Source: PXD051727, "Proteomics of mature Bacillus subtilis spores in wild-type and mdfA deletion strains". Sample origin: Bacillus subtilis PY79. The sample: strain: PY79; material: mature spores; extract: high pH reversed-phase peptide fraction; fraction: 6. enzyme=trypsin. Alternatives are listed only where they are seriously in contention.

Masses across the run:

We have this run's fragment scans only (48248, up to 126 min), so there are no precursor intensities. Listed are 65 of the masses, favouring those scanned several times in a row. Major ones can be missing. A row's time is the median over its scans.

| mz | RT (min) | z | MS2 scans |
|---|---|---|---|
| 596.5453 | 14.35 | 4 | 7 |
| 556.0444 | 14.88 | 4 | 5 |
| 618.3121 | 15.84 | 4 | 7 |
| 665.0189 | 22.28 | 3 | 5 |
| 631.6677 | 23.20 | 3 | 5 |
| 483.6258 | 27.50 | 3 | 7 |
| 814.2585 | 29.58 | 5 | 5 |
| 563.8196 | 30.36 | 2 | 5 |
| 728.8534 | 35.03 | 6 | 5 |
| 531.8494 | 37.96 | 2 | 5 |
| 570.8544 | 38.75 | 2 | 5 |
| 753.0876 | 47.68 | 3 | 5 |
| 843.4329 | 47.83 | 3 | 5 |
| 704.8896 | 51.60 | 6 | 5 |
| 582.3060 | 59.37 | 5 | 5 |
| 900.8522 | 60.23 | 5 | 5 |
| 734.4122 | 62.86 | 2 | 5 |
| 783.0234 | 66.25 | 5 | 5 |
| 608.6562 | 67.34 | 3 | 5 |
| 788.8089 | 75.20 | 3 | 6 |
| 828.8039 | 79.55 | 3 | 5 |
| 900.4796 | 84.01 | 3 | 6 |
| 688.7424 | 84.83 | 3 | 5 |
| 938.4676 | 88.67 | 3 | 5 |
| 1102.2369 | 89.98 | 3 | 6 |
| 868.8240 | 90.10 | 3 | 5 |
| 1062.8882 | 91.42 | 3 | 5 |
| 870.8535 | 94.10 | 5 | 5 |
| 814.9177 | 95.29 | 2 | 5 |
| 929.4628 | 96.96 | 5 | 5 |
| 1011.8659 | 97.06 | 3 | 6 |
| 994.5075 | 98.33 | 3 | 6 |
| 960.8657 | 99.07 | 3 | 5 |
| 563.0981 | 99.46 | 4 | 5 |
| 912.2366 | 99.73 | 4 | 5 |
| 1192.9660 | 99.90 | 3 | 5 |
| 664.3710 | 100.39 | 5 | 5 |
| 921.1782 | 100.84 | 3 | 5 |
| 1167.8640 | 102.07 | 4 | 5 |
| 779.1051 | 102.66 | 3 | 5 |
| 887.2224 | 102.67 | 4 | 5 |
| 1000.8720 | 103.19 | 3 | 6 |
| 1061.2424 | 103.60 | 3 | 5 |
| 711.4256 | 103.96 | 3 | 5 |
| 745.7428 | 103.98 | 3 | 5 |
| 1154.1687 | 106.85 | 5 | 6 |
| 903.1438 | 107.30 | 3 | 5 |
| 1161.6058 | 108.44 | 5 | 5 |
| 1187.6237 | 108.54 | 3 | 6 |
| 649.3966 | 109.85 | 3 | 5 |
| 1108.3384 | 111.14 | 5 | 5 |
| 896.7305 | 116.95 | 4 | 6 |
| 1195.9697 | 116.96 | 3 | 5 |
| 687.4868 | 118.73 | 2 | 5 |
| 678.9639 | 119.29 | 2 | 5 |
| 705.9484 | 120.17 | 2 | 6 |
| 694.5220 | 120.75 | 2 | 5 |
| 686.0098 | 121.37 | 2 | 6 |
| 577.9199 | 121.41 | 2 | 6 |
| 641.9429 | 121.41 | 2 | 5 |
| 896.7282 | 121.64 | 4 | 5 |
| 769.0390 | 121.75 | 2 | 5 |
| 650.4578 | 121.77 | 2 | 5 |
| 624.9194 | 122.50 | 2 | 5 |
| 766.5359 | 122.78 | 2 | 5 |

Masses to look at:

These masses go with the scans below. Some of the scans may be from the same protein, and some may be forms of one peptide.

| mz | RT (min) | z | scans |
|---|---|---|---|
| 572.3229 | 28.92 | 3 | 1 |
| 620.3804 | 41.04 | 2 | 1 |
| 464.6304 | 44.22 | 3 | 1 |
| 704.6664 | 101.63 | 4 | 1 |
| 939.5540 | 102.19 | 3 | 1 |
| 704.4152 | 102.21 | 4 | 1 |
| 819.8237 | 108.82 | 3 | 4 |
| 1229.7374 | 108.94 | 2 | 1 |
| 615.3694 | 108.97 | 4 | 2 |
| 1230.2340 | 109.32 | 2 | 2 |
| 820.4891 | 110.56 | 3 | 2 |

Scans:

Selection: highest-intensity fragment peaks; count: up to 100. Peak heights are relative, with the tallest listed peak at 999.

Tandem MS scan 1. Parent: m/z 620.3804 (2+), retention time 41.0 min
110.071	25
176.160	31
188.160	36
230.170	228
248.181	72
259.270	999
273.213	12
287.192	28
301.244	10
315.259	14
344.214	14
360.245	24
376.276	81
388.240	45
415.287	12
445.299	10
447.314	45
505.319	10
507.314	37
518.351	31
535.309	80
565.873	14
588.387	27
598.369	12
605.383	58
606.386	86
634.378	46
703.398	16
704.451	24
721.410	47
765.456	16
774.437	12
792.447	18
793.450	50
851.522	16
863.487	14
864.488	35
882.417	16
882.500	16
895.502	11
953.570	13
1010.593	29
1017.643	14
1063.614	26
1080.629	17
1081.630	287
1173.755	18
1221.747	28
Call: [TMT6plex]-GTFVSAAK[TMT6plex] isolated at M+1 (prob. 99%)
Marked peaks: 230.170 (cleaved tag); 287.192 (b1); 344.214 (y5-NH3++); 360.245 (a2); 376.276 (y1); 388.240 (b2); 447.314 (y2); 507.314 (a3); 518.351 (y3); 535.309 (b3); 605.383 (y4); 606.386 (a4); 634.378 (b4); 703.398 (b5-H2O); 704.451 (y5); 721.410 (b5); 774.437 (b6-H2O); 792.447 (b6); 793.450 (b6 isotope); 851.522 (y6); 863.487 (b7); 864.488 (b7 isotope)

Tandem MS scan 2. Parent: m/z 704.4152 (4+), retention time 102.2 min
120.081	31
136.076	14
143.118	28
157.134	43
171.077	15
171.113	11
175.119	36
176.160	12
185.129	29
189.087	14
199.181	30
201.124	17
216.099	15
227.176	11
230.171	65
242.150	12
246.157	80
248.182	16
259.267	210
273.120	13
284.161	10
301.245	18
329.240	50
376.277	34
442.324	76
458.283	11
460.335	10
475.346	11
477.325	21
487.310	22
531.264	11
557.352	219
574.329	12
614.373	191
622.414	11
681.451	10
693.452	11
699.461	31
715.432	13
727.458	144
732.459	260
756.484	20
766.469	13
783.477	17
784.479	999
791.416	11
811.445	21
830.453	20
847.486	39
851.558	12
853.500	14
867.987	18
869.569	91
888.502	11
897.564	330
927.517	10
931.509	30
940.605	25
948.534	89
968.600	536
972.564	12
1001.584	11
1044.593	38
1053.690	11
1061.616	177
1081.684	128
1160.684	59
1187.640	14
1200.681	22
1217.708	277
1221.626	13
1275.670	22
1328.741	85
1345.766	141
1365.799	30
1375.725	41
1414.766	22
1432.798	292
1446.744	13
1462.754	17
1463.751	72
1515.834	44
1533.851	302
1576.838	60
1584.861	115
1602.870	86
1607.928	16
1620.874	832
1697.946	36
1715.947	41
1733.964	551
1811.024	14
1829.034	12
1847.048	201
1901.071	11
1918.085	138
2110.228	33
Call: [TMT6plex]-VLN[Deamidated]GLGIAIISTSQGVLTDK[TMT6plex]EAR (prob. 99%)
Marked peaks: 143.118 (internal GL-CO); 157.134 (internal IA-CO); 171.077 (internal ST-H2O); 171.113 (internal GL); 175.119 (y1); 185.129 (internal IA); 189.087 (internal ST); 199.181 (internal II-CO); 201.124 (internal IS); 216.099 (internal SQ); 227.176 (internal II); 230.171 (cleaved tag); 242.150 (internal GIA); 246.157 (y2); 273.120 (internal SQG); 301.245 (a1); 329.240 (b1); 442.324 (b2); 487.310 (internal K[TMT6plex]E); 557.352 (b3); 614.373 (b4); 699.461 (a5); 715.432 (y4-NH3); 727.458 (b5); 732.459 (y4); 756.484 (a6); 766.469 (b6-H2O); 784.479 (b6); 830.453 (y5-NH3); 847.486 (y5); 869.569 (a7); 897.564 (b7); 931.509 (y6-NH3); 940.605 (a8); 948.534 (y6); 968.600 (b8); 1044.593 (y18++); 1053.690 (a9); 1061.616 (y7); 1081.684 (b9); 1160.684 (y8); 1200.681 (y9-NH3); 1217.708 (y9); 1328.741 (y10-NH3); 1345.766 (y10); 1432.798 (y11); 1515.834 (y12-H2O); 1533.851 (y12); 1602.870 (y13-H2O); 1620.874 (y13); 1715.947 (y14-H2O); 1733.964 (y14); 1829.034 (y15-H2O); 1847.048 (y15); 1901.071 (y16-NH3); 1918.085 (y16)

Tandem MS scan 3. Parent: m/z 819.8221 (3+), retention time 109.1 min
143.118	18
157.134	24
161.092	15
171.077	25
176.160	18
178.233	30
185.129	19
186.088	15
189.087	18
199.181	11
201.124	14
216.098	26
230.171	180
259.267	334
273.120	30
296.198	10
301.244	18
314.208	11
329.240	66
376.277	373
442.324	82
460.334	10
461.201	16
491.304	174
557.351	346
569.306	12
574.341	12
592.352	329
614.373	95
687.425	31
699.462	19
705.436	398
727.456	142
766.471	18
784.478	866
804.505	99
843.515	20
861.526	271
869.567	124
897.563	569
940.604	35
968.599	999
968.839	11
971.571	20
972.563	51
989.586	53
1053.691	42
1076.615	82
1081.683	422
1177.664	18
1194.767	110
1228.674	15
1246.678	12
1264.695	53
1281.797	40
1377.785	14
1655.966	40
Call: [TMT6plex]-VLNGLGIAIISTSQGVLTDK[TMT6plex] (prob. 90%)
Marked peaks: 230.171 (cleaved tag); 273.120 (internal SQG); 296.198 (internal IIS-H2O); 301.244 (a1); 314.208 (internal IIS); 329.240 (b1); 376.277 (y1); 442.324 (b2); 491.304 (y2); 574.341 (y3-H2O); 592.352 (y3); 687.425 (y4-H2O); 705.436 (y4); 766.471 (b6-NH3); 804.505 (y5); 843.515 (y6-H2O); 861.526 (y6); 971.571 (y7-H2O); 972.563 (y7-NH3); 989.586 (y7); 1076.615 (y8); 1177.664 (y9); 1246.678 (y10-H2O); 1264.695 (y10); 1377.785 (y11)

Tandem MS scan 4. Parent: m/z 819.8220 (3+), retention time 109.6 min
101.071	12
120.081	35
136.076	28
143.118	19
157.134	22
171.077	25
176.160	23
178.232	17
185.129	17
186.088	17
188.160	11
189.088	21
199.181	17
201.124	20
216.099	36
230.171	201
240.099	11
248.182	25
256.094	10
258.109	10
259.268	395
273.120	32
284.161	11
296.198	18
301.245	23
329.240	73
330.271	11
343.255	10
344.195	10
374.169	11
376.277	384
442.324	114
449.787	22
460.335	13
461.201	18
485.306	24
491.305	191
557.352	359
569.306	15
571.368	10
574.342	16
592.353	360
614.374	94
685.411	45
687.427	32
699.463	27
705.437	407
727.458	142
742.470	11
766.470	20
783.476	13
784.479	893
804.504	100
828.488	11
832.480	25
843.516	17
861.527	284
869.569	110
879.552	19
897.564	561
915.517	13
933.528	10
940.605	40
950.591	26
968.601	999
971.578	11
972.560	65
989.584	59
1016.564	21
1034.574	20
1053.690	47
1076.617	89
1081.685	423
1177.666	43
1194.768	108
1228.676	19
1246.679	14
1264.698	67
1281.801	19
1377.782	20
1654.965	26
The same precursor as scan 3. Shared peaks include scan 3's y4, y5, y6, y7, y8, y9, y10 and y11.
Call: [TMT6plex]-VLNGLGIAIISTSQGVLTDK[TMT6plex] (prob. 90%)
Marked peaks: 101.071 (imm(Q)); 230.171 (cleaved tag); 273.120 (internal SQG); 301.245 (a1); 329.240 (b1); 374.169 (internal TSQG); 376.277 (y1); 442.324 (b2); 491.305 (y2); 574.342 (y3-H2O); 592.353 (y3); 687.427 (y4-H2O); 705.437 (y4); 766.470 (b6-NH3); 804.504 (y5); 843.516 (y6-H2O); 861.527 (y6); 879.552 (b7-NH3); 950.591 (b8-NH3); 971.578 (y7-H2O); 972.560 (y7-NH3); 989.584 (y7); 1076.617 (y8); 1177.666 (y9); 1246.679 (y10-H2O); 1264.698 (y10); 1377.782 (y11)

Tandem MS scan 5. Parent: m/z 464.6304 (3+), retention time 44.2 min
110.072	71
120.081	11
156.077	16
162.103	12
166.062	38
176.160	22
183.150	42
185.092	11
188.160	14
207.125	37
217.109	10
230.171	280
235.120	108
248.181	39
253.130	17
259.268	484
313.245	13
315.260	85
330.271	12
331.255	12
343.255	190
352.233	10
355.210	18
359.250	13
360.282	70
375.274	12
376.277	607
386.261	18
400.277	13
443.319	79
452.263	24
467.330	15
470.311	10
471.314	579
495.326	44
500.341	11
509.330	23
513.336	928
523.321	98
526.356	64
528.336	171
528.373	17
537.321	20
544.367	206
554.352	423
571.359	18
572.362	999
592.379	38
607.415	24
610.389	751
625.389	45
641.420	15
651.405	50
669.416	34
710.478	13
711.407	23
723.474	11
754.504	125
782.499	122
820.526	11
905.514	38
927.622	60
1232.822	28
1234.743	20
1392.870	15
Call: [TMT6plex]-IQTPIPHK[TMT6plex] (prob. 99%)
Marked peaks: 110.072 (imm(H)); 207.125 (internal PH-CO); 230.171 (cleaved tag); 235.120 (internal PH); 315.260 (a1); 343.255 (b1); 359.250 (y1-NH3); 376.277 (y1); 443.319 (a2); 471.314 (b2); 495.326 (y2-H2O); 513.336 (y2); 544.367 (a3); 554.352 (b3-H2O); 572.362 (b3); 592.379 (y3-H2O); 610.389 (y3); 641.420 (a4); 651.405 (b4-H2O); 669.416 (b4); 723.474 (y4); 754.504 (a5); 782.499 (b5); 820.526 (y5)

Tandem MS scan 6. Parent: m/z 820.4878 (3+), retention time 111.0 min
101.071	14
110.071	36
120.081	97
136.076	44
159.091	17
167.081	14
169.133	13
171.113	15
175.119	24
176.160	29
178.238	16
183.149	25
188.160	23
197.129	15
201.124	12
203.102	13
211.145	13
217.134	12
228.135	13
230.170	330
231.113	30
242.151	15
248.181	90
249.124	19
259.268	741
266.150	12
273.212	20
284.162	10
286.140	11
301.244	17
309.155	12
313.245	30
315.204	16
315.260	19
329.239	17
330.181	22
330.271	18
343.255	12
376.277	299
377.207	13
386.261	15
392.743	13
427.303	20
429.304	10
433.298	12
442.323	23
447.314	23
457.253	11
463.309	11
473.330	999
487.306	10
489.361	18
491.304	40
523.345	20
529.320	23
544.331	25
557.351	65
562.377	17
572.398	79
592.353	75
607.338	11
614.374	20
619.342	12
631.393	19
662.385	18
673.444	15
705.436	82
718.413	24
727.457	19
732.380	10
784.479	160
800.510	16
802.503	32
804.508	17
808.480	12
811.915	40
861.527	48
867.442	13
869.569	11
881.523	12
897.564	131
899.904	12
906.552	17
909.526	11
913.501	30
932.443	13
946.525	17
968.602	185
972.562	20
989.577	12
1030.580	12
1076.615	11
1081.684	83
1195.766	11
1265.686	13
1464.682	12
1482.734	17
Call: [TMT6plex]-VLN[Deamidated]GLGIAIISTSQGVLTDK[TMT6plex] isolated at M+1 (prob. 90%)
Marked peaks: 101.071 (imm(Q)); 228.135 (internal GLG); 230.170 (cleaved tag); 242.151 (internal GIA); 286.140 (internal LN[Deamidated]G); 301.244 (a1); 329.239 (b1); 376.277 (y1); 442.323 (b2); 491.304 (y2); 557.351 (b3); 592.353 (y3); 614.374 (b4); 705.436 (y4); 727.457 (b5); 784.479 (b6); 804.508 (y5); 861.527 (y6); 869.569 (a7); 897.564 (b7); 968.602 (b8); 972.562 (y7-NH3); 989.577 (y7); 1076.615 (y8); 1081.684 (b9)

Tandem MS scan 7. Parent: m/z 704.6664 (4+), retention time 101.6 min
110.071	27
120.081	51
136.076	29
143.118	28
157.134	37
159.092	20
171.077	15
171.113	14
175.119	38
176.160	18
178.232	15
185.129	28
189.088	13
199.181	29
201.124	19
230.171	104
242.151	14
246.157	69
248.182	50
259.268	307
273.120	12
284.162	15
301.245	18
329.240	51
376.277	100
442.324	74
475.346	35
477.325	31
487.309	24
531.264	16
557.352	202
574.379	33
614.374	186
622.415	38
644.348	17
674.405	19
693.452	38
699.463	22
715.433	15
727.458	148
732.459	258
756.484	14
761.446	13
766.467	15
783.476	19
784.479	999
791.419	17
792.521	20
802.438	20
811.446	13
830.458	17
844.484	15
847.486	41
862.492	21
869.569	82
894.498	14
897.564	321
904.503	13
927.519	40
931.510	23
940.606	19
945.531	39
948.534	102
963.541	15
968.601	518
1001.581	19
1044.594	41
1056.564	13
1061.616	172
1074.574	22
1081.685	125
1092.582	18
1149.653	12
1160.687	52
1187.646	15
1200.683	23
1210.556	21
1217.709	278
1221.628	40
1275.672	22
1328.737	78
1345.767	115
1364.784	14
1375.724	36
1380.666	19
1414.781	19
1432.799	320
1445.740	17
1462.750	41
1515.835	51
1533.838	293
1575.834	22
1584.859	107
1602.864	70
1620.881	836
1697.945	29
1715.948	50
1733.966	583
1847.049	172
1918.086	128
Call: [TMT6plex]-VLN[Deamidated]GLGIAIISTSQGVLTDK[TMT6plex]EAR isolated at M+1 (prob. 90%)
Marked peaks: 143.118 (internal GL-CO); 157.134 (internal IA-CO); 171.077 (internal ST-H2O); 171.113 (internal GL); 175.119 (y1); 185.129 (internal IA); 189.088 (internal ST); 201.124 (internal IS); 230.171 (cleaved tag); 242.151 (internal GIA); 246.157 (y2); 273.120 (internal SQG); 301.245 (a1); 329.240 (b1); 442.324 (b2); 487.309 (internal K[TMT6plex]E); 557.352 (b3); 614.374 (b4); 699.463 (a5); 715.433 (y4-NH3); 727.458 (b5); 732.459 (y4); 756.484 (a6); 766.467 (b6-H2O); 784.479 (b6); 802.438 (y13-NH3++); 830.458 (y5-NH3); 847.486 (y5); 869.569 (a7); 897.564 (b7); 931.510 (y6-NH3); 940.606 (a8); 948.534 (y6); 968.601 (b8); 1044.594 (y18++); 1061.616 (y7); 1081.685 (b9); 1160.687 (y8); 1200.683 (y9-NH3); 1217.709 (y9); 1328.737 (y10-NH3); 1345.767 (y10); 1414.781 (y11-H2O); 1432.799 (y11); 1515.835 (y12-H2O); 1533.838 (y12); 1602.864 (y13-H2O); 1620.881 (y13); 1715.948 (y14-H2O); 1733.966 (y14); 1847.049 (y15); 1918.086 (y16)

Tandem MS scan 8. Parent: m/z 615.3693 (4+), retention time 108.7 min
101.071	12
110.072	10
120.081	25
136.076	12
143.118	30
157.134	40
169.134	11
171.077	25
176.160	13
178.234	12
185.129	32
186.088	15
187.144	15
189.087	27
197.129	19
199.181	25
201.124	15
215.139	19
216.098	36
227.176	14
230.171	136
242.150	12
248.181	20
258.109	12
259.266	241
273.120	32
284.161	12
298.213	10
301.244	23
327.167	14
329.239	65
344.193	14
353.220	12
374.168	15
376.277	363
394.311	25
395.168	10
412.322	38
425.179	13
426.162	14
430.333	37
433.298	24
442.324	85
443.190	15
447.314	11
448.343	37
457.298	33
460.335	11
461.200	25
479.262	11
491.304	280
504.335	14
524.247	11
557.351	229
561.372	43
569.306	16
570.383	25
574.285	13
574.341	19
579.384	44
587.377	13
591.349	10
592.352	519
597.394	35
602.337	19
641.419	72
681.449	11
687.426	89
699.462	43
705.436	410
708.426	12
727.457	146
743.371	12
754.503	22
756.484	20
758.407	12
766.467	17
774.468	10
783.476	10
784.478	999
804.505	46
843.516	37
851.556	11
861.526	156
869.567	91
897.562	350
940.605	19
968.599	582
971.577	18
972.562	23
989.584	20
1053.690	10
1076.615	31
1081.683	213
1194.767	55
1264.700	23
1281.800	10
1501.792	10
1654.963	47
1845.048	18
Against scan 3, the neutral mass is about 1.00 Da heavier. The peaks in common include scan 3's y2, y3, y4, y5, y6, y7, y8 and y10.
Call: [TMT6plex]-VLN[Deamidated]GLGIAIISTSQGVLTDK[TMT6plex] (prob. 99%)
Marked peaks: 101.071 (imm(Q)); 157.134 (internal IA-CO); 171.077 (internal ST-H2O); 185.129 (internal IA); 186.088 (internal QG); 187.144 (internal LT-CO); 189.087 (internal ST); 197.129 (internal LT-H2O); 199.181 (internal II-CO); 201.124 (internal IS); 215.139 (internal LT); 216.098 (internal SQ); 227.176 (internal II); 230.171 (cleaved tag); 242.150 (internal GIA); 273.120 (internal SQG); 298.213 (internal IAI); 301.244 (a1); 329.239 (b1); 353.220 (y4++); 374.168 (internal TSQG); 376.277 (y1); 442.324 (b2); 491.304 (y2); 557.351 (b3); 574.341 (y3-H2O); 592.352 (y3); 687.426 (y4-H2O); 699.462 (a5); 705.436 (y4); 727.457 (b5); 756.484 (a6); 766.467 (b6-H2O); 784.478 (b6); 804.505 (y5); 843.516 (y6-H2O); 861.526 (y6); 869.567 (a7); 897.562 (b7); 940.605 (a8); 968.599 (b8); 971.577 (y7-H2O); 972.562 (y7-NH3); 989.584 (y7); 1053.690 (a9); 1076.615 (y8); 1081.683 (b9); 1194.767 (b10); 1264.700 (y10); 1281.800 (b11); 1654.963 (b15)

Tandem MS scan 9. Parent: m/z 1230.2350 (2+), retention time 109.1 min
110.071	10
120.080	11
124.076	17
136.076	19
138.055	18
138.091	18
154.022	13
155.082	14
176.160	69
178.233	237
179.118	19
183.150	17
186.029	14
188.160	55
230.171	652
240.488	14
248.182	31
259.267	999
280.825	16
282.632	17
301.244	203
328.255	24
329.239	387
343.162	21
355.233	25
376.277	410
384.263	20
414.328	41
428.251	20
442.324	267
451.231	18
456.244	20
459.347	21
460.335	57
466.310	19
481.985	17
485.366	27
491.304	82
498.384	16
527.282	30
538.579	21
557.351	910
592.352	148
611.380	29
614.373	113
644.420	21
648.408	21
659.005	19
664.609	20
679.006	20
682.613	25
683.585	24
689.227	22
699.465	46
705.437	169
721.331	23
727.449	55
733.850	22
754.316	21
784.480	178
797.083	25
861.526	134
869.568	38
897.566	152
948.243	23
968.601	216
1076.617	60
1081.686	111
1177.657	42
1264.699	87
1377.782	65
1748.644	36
Call: [TMT6plex]-VLN[Deamidated]GLGIAIISTSQGVLTDK[TMT6plex] isolated at M+1 (prob. 90%)
Marked peaks: 230.171 (cleaved tag); 301.244 (a1); 329.239 (b1); 343.162 (internal N[Deamidated]GLG); 355.233 (internal LGIA); 376.277 (y1); 414.328 (a2); 442.324 (b2); 491.304 (y2); 557.351 (b3); 592.352 (y3); 614.373 (b4); 705.437 (y4); 784.480 (b6); 861.526 (y6); 869.568 (a7); 897.566 (b7); 968.601 (b8); 1076.617 (y8); 1081.686 (b9); 1177.657 (y9); 1264.699 (y10); 1377.782 (y11)

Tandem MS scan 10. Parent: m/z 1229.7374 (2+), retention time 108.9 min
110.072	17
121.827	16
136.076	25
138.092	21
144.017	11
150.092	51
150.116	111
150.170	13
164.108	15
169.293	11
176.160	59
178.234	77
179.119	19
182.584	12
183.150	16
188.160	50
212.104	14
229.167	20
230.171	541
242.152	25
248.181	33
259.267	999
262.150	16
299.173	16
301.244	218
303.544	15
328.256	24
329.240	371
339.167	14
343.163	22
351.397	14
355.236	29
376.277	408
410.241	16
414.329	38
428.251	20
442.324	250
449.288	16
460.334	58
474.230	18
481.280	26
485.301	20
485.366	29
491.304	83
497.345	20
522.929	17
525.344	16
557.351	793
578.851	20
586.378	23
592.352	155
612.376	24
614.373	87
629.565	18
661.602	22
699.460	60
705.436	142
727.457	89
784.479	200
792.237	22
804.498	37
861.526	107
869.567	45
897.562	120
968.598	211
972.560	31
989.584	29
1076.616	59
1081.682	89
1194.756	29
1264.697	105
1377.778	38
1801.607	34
The same neutral mass as scan 8, at another charge and at about the same time. Recurring here: scan 8's y2, y3, y4, y5, y6, y7, y8 and y10.
Call: [TMT6plex]-VLN[Deamidated]GLGIAIISTSQGVLTDK[TMT6plex] (prob. 99%)
Marked peaks: 230.171 (cleaved tag); 242.152 (internal GIA); 301.244 (a1); 329.240 (b1); 343.163 (internal N[Deamidated]GLG); 355.236 (internal LGIA); 376.277 (y1); 414.329 (a2); 442.324 (b2); 491.304 (y2); 557.351 (b3); 586.378 (a4); 592.352 (y3); 614.373 (b4); 699.460 (a5); 705.436 (y4); 727.457 (b5); 784.479 (b6); 804.498 (y5); 861.526 (y6); 869.567 (a7); 897.562 (b7); 968.598 (b8); 972.560 (y7-NH3); 989.584 (y7); 1076.616 (y8); 1081.682 (b9); 1264.697 (y10); 1377.778 (y11)

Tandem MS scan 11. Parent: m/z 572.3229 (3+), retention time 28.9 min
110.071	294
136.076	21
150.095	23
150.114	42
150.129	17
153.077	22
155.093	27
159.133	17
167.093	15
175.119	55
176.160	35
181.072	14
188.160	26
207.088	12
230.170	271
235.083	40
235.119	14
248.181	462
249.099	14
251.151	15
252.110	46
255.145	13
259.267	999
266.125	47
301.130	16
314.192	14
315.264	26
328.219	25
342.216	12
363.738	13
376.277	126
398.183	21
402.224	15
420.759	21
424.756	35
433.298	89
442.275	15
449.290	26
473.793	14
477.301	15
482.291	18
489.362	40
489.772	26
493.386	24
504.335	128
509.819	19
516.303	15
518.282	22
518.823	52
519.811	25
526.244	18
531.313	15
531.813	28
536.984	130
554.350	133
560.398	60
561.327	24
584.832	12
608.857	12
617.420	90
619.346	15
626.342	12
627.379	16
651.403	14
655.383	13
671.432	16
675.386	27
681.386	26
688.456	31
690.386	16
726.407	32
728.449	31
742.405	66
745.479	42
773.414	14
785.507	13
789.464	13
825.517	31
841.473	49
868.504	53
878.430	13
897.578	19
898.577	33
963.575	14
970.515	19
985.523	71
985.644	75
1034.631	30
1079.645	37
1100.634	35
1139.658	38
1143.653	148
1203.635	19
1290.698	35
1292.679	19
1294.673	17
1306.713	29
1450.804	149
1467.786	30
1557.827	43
Call: none found

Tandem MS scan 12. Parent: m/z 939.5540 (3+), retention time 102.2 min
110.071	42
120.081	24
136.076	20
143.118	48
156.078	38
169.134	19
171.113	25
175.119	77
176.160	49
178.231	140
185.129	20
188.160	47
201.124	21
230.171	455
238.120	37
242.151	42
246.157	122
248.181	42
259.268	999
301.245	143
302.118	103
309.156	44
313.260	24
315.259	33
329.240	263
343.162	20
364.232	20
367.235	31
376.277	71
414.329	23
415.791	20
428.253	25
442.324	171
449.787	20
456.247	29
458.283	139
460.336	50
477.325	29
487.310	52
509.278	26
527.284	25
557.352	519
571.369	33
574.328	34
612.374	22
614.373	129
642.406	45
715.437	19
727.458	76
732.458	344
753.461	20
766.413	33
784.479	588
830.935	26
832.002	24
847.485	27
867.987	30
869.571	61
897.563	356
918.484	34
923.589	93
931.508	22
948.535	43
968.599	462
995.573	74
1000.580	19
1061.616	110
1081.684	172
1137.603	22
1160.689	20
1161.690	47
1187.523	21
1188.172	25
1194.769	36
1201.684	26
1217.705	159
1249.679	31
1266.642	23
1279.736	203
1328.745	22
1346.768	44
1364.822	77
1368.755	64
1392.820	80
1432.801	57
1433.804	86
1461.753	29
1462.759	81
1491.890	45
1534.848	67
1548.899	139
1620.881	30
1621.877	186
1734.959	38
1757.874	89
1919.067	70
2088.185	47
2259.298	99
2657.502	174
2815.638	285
Call: [TMT6plex]-VLN[Deamidated]GLGIAIISTSQGVLTDK[TMT6plex]EAR isolated at M+2 (prob. 90%)
Marked peaks: 143.118 (internal GL-CO); 171.113 (internal GL); 175.119 (y1); 185.129 (internal IA); 201.124 (internal IS); 230.171 (cleaved tag); 242.151 (internal GIA); 246.157 (y2); 301.245 (a1); 329.240 (b1); 343.162 (internal N[Deamidated]GLG); 414.329 (a2); 442.324 (b2); 487.310 (internal K[TMT6plex]E); 557.352 (b3); 614.373 (b4); 715.437 (y4-NH3); 727.458 (b5); 732.458 (y4); 784.479 (b6); 847.485 (y5); 869.571 (a7); 897.563 (b7); 931.508 (y6-NH3); 948.535 (y6); 968.599 (b8); 1061.616 (y7); 1081.684 (b9); 1160.689 (y8); 1161.690 (y8 isotope); 1194.769 (b10); 1217.705 (y9); 1328.745 (y10-NH3); 1432.801 (y11); 1433.804 (y11 isotope); 1620.881 (y13); 1621.877 (y13 isotope); 2088.185 (y18)

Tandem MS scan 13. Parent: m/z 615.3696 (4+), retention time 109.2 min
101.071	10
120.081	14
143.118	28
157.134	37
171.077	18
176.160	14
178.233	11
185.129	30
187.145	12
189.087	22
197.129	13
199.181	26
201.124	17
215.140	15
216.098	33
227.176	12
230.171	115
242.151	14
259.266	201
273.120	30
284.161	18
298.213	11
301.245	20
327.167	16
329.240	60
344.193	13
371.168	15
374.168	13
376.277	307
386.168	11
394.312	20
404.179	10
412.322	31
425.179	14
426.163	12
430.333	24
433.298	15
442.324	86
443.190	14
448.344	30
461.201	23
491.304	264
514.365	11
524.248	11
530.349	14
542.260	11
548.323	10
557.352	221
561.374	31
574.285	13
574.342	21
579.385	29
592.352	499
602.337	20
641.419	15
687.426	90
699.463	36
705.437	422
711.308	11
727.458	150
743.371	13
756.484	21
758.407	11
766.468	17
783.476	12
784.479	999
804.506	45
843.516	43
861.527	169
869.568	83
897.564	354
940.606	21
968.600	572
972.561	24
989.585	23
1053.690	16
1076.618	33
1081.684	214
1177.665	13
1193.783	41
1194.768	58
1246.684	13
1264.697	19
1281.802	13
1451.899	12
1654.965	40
The same precursor as scan 8. Shared peaks include scan 8's y2, y3, y4, y5, y6, y7, y8 and y10.
Call: [TMT6plex]-VLN[Deamidated]GLGIAIISTSQGVLTDK[TMT6plex] (prob. 99%)
Marked peaks: 101.071 (imm(Q)); 157.134 (internal IA-CO); 171.077 (internal ST-H2O); 185.129 (internal IA); 187.145 (internal LT-CO); 189.087 (internal ST); 197.129 (internal LT-H2O); 199.181 (internal II-CO); 201.124 (internal IS); 215.140 (internal LT); 216.098 (internal SQ); 227.176 (internal II); 230.171 (cleaved tag); 242.151 (internal GIA); 273.120 (internal SQG); 298.213 (internal IAI); 301.245 (a1); 329.240 (b1); 374.168 (internal TSQG); 376.277 (y1); 404.179 (internal STSQ); 442.324 (b2); 491.304 (y2); 557.352 (b3); 574.342 (y3-H2O); 592.352 (y3); 687.426 (y4-H2O); 699.463 (a5); 705.437 (y4); 727.458 (b5); 756.484 (a6); 766.468 (b6-H2O); 784.479 (b6); 804.506 (y5); 843.516 (y6-H2O); 861.527 (y6); 869.568 (a7); 897.564 (b7); 940.606 (a8); 968.600 (b8); 972.561 (y7-NH3); 989.585 (y7); 1053.690 (a9); 1076.618 (y8); 1081.684 (b9); 1177.665 (y9); 1194.768 (b10); 1246.684 (y10-H2O); 1264.697 (y10); 1281.802 (b11); 1654.965 (b15)

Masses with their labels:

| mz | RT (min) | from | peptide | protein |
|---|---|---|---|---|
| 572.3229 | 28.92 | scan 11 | unlabelled | - |
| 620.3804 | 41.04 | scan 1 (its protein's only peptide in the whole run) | [TMT6plex]-GTFVSAAK[TMT6plex] isolated at M+1 | gamR (rests on one peptide) |
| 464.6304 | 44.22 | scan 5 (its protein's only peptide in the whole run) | [TMT6plex]-IQTPIPHK[TMT6plex] | gamR (rests on one peptide) |
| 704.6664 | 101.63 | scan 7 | [TMT6plex]-VLN[Deamidated]GLGIAIISTSQGVLTDK[TMT6plex]EAR isolated at M+1 | rpsH |
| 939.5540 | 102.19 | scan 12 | [TMT6plex]-VLN[Deamidated]GLGIAIISTSQGVLTDK[TMT6plex]EAR isolated at M+2 | rpsH |
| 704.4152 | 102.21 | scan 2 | [TMT6plex]-VLN[Deamidated]GLGIAIISTSQGVLTDK[TMT6plex]EAR | rpsH |
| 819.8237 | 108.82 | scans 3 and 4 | [TMT6plex]-VLNGLGIAIISTSQGVLTDK[TMT6plex] | rpsH |
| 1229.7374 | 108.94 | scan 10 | [TMT6plex]-VLN[Deamidated]GLGIAIISTSQGVLTDK[TMT6plex] | rpsH |
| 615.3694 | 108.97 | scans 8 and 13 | [TMT6plex]-VLN[Deamidated]GLGIAIISTSQGVLTDK[TMT6plex] | rpsH |
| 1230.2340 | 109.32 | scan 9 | [TMT6plex]-VLN[Deamidated]GLGIAIISTSQGVLTDK[TMT6plex] isolated at M+1 | rpsH |
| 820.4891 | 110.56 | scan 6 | [TMT6plex]-VLN[Deamidated]GLGIAIISTSQGVLTDK[TMT6plex] isolated at M+1 | rpsH |

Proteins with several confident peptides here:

- Scans 1 and 5: 2 peptides of HTH-type transcriptional repressor GamR (gamR, O31459). These scans cover residues 64-79 of its 235 residues.
- Scans 2, 3, 4, 6, 7, 8, 9, 10, 12 and 13: 2 peptides of Small ribosomal subunit protein uS8 (rpsH, P12879). These scans cover residues 97-119 of its 132 residues.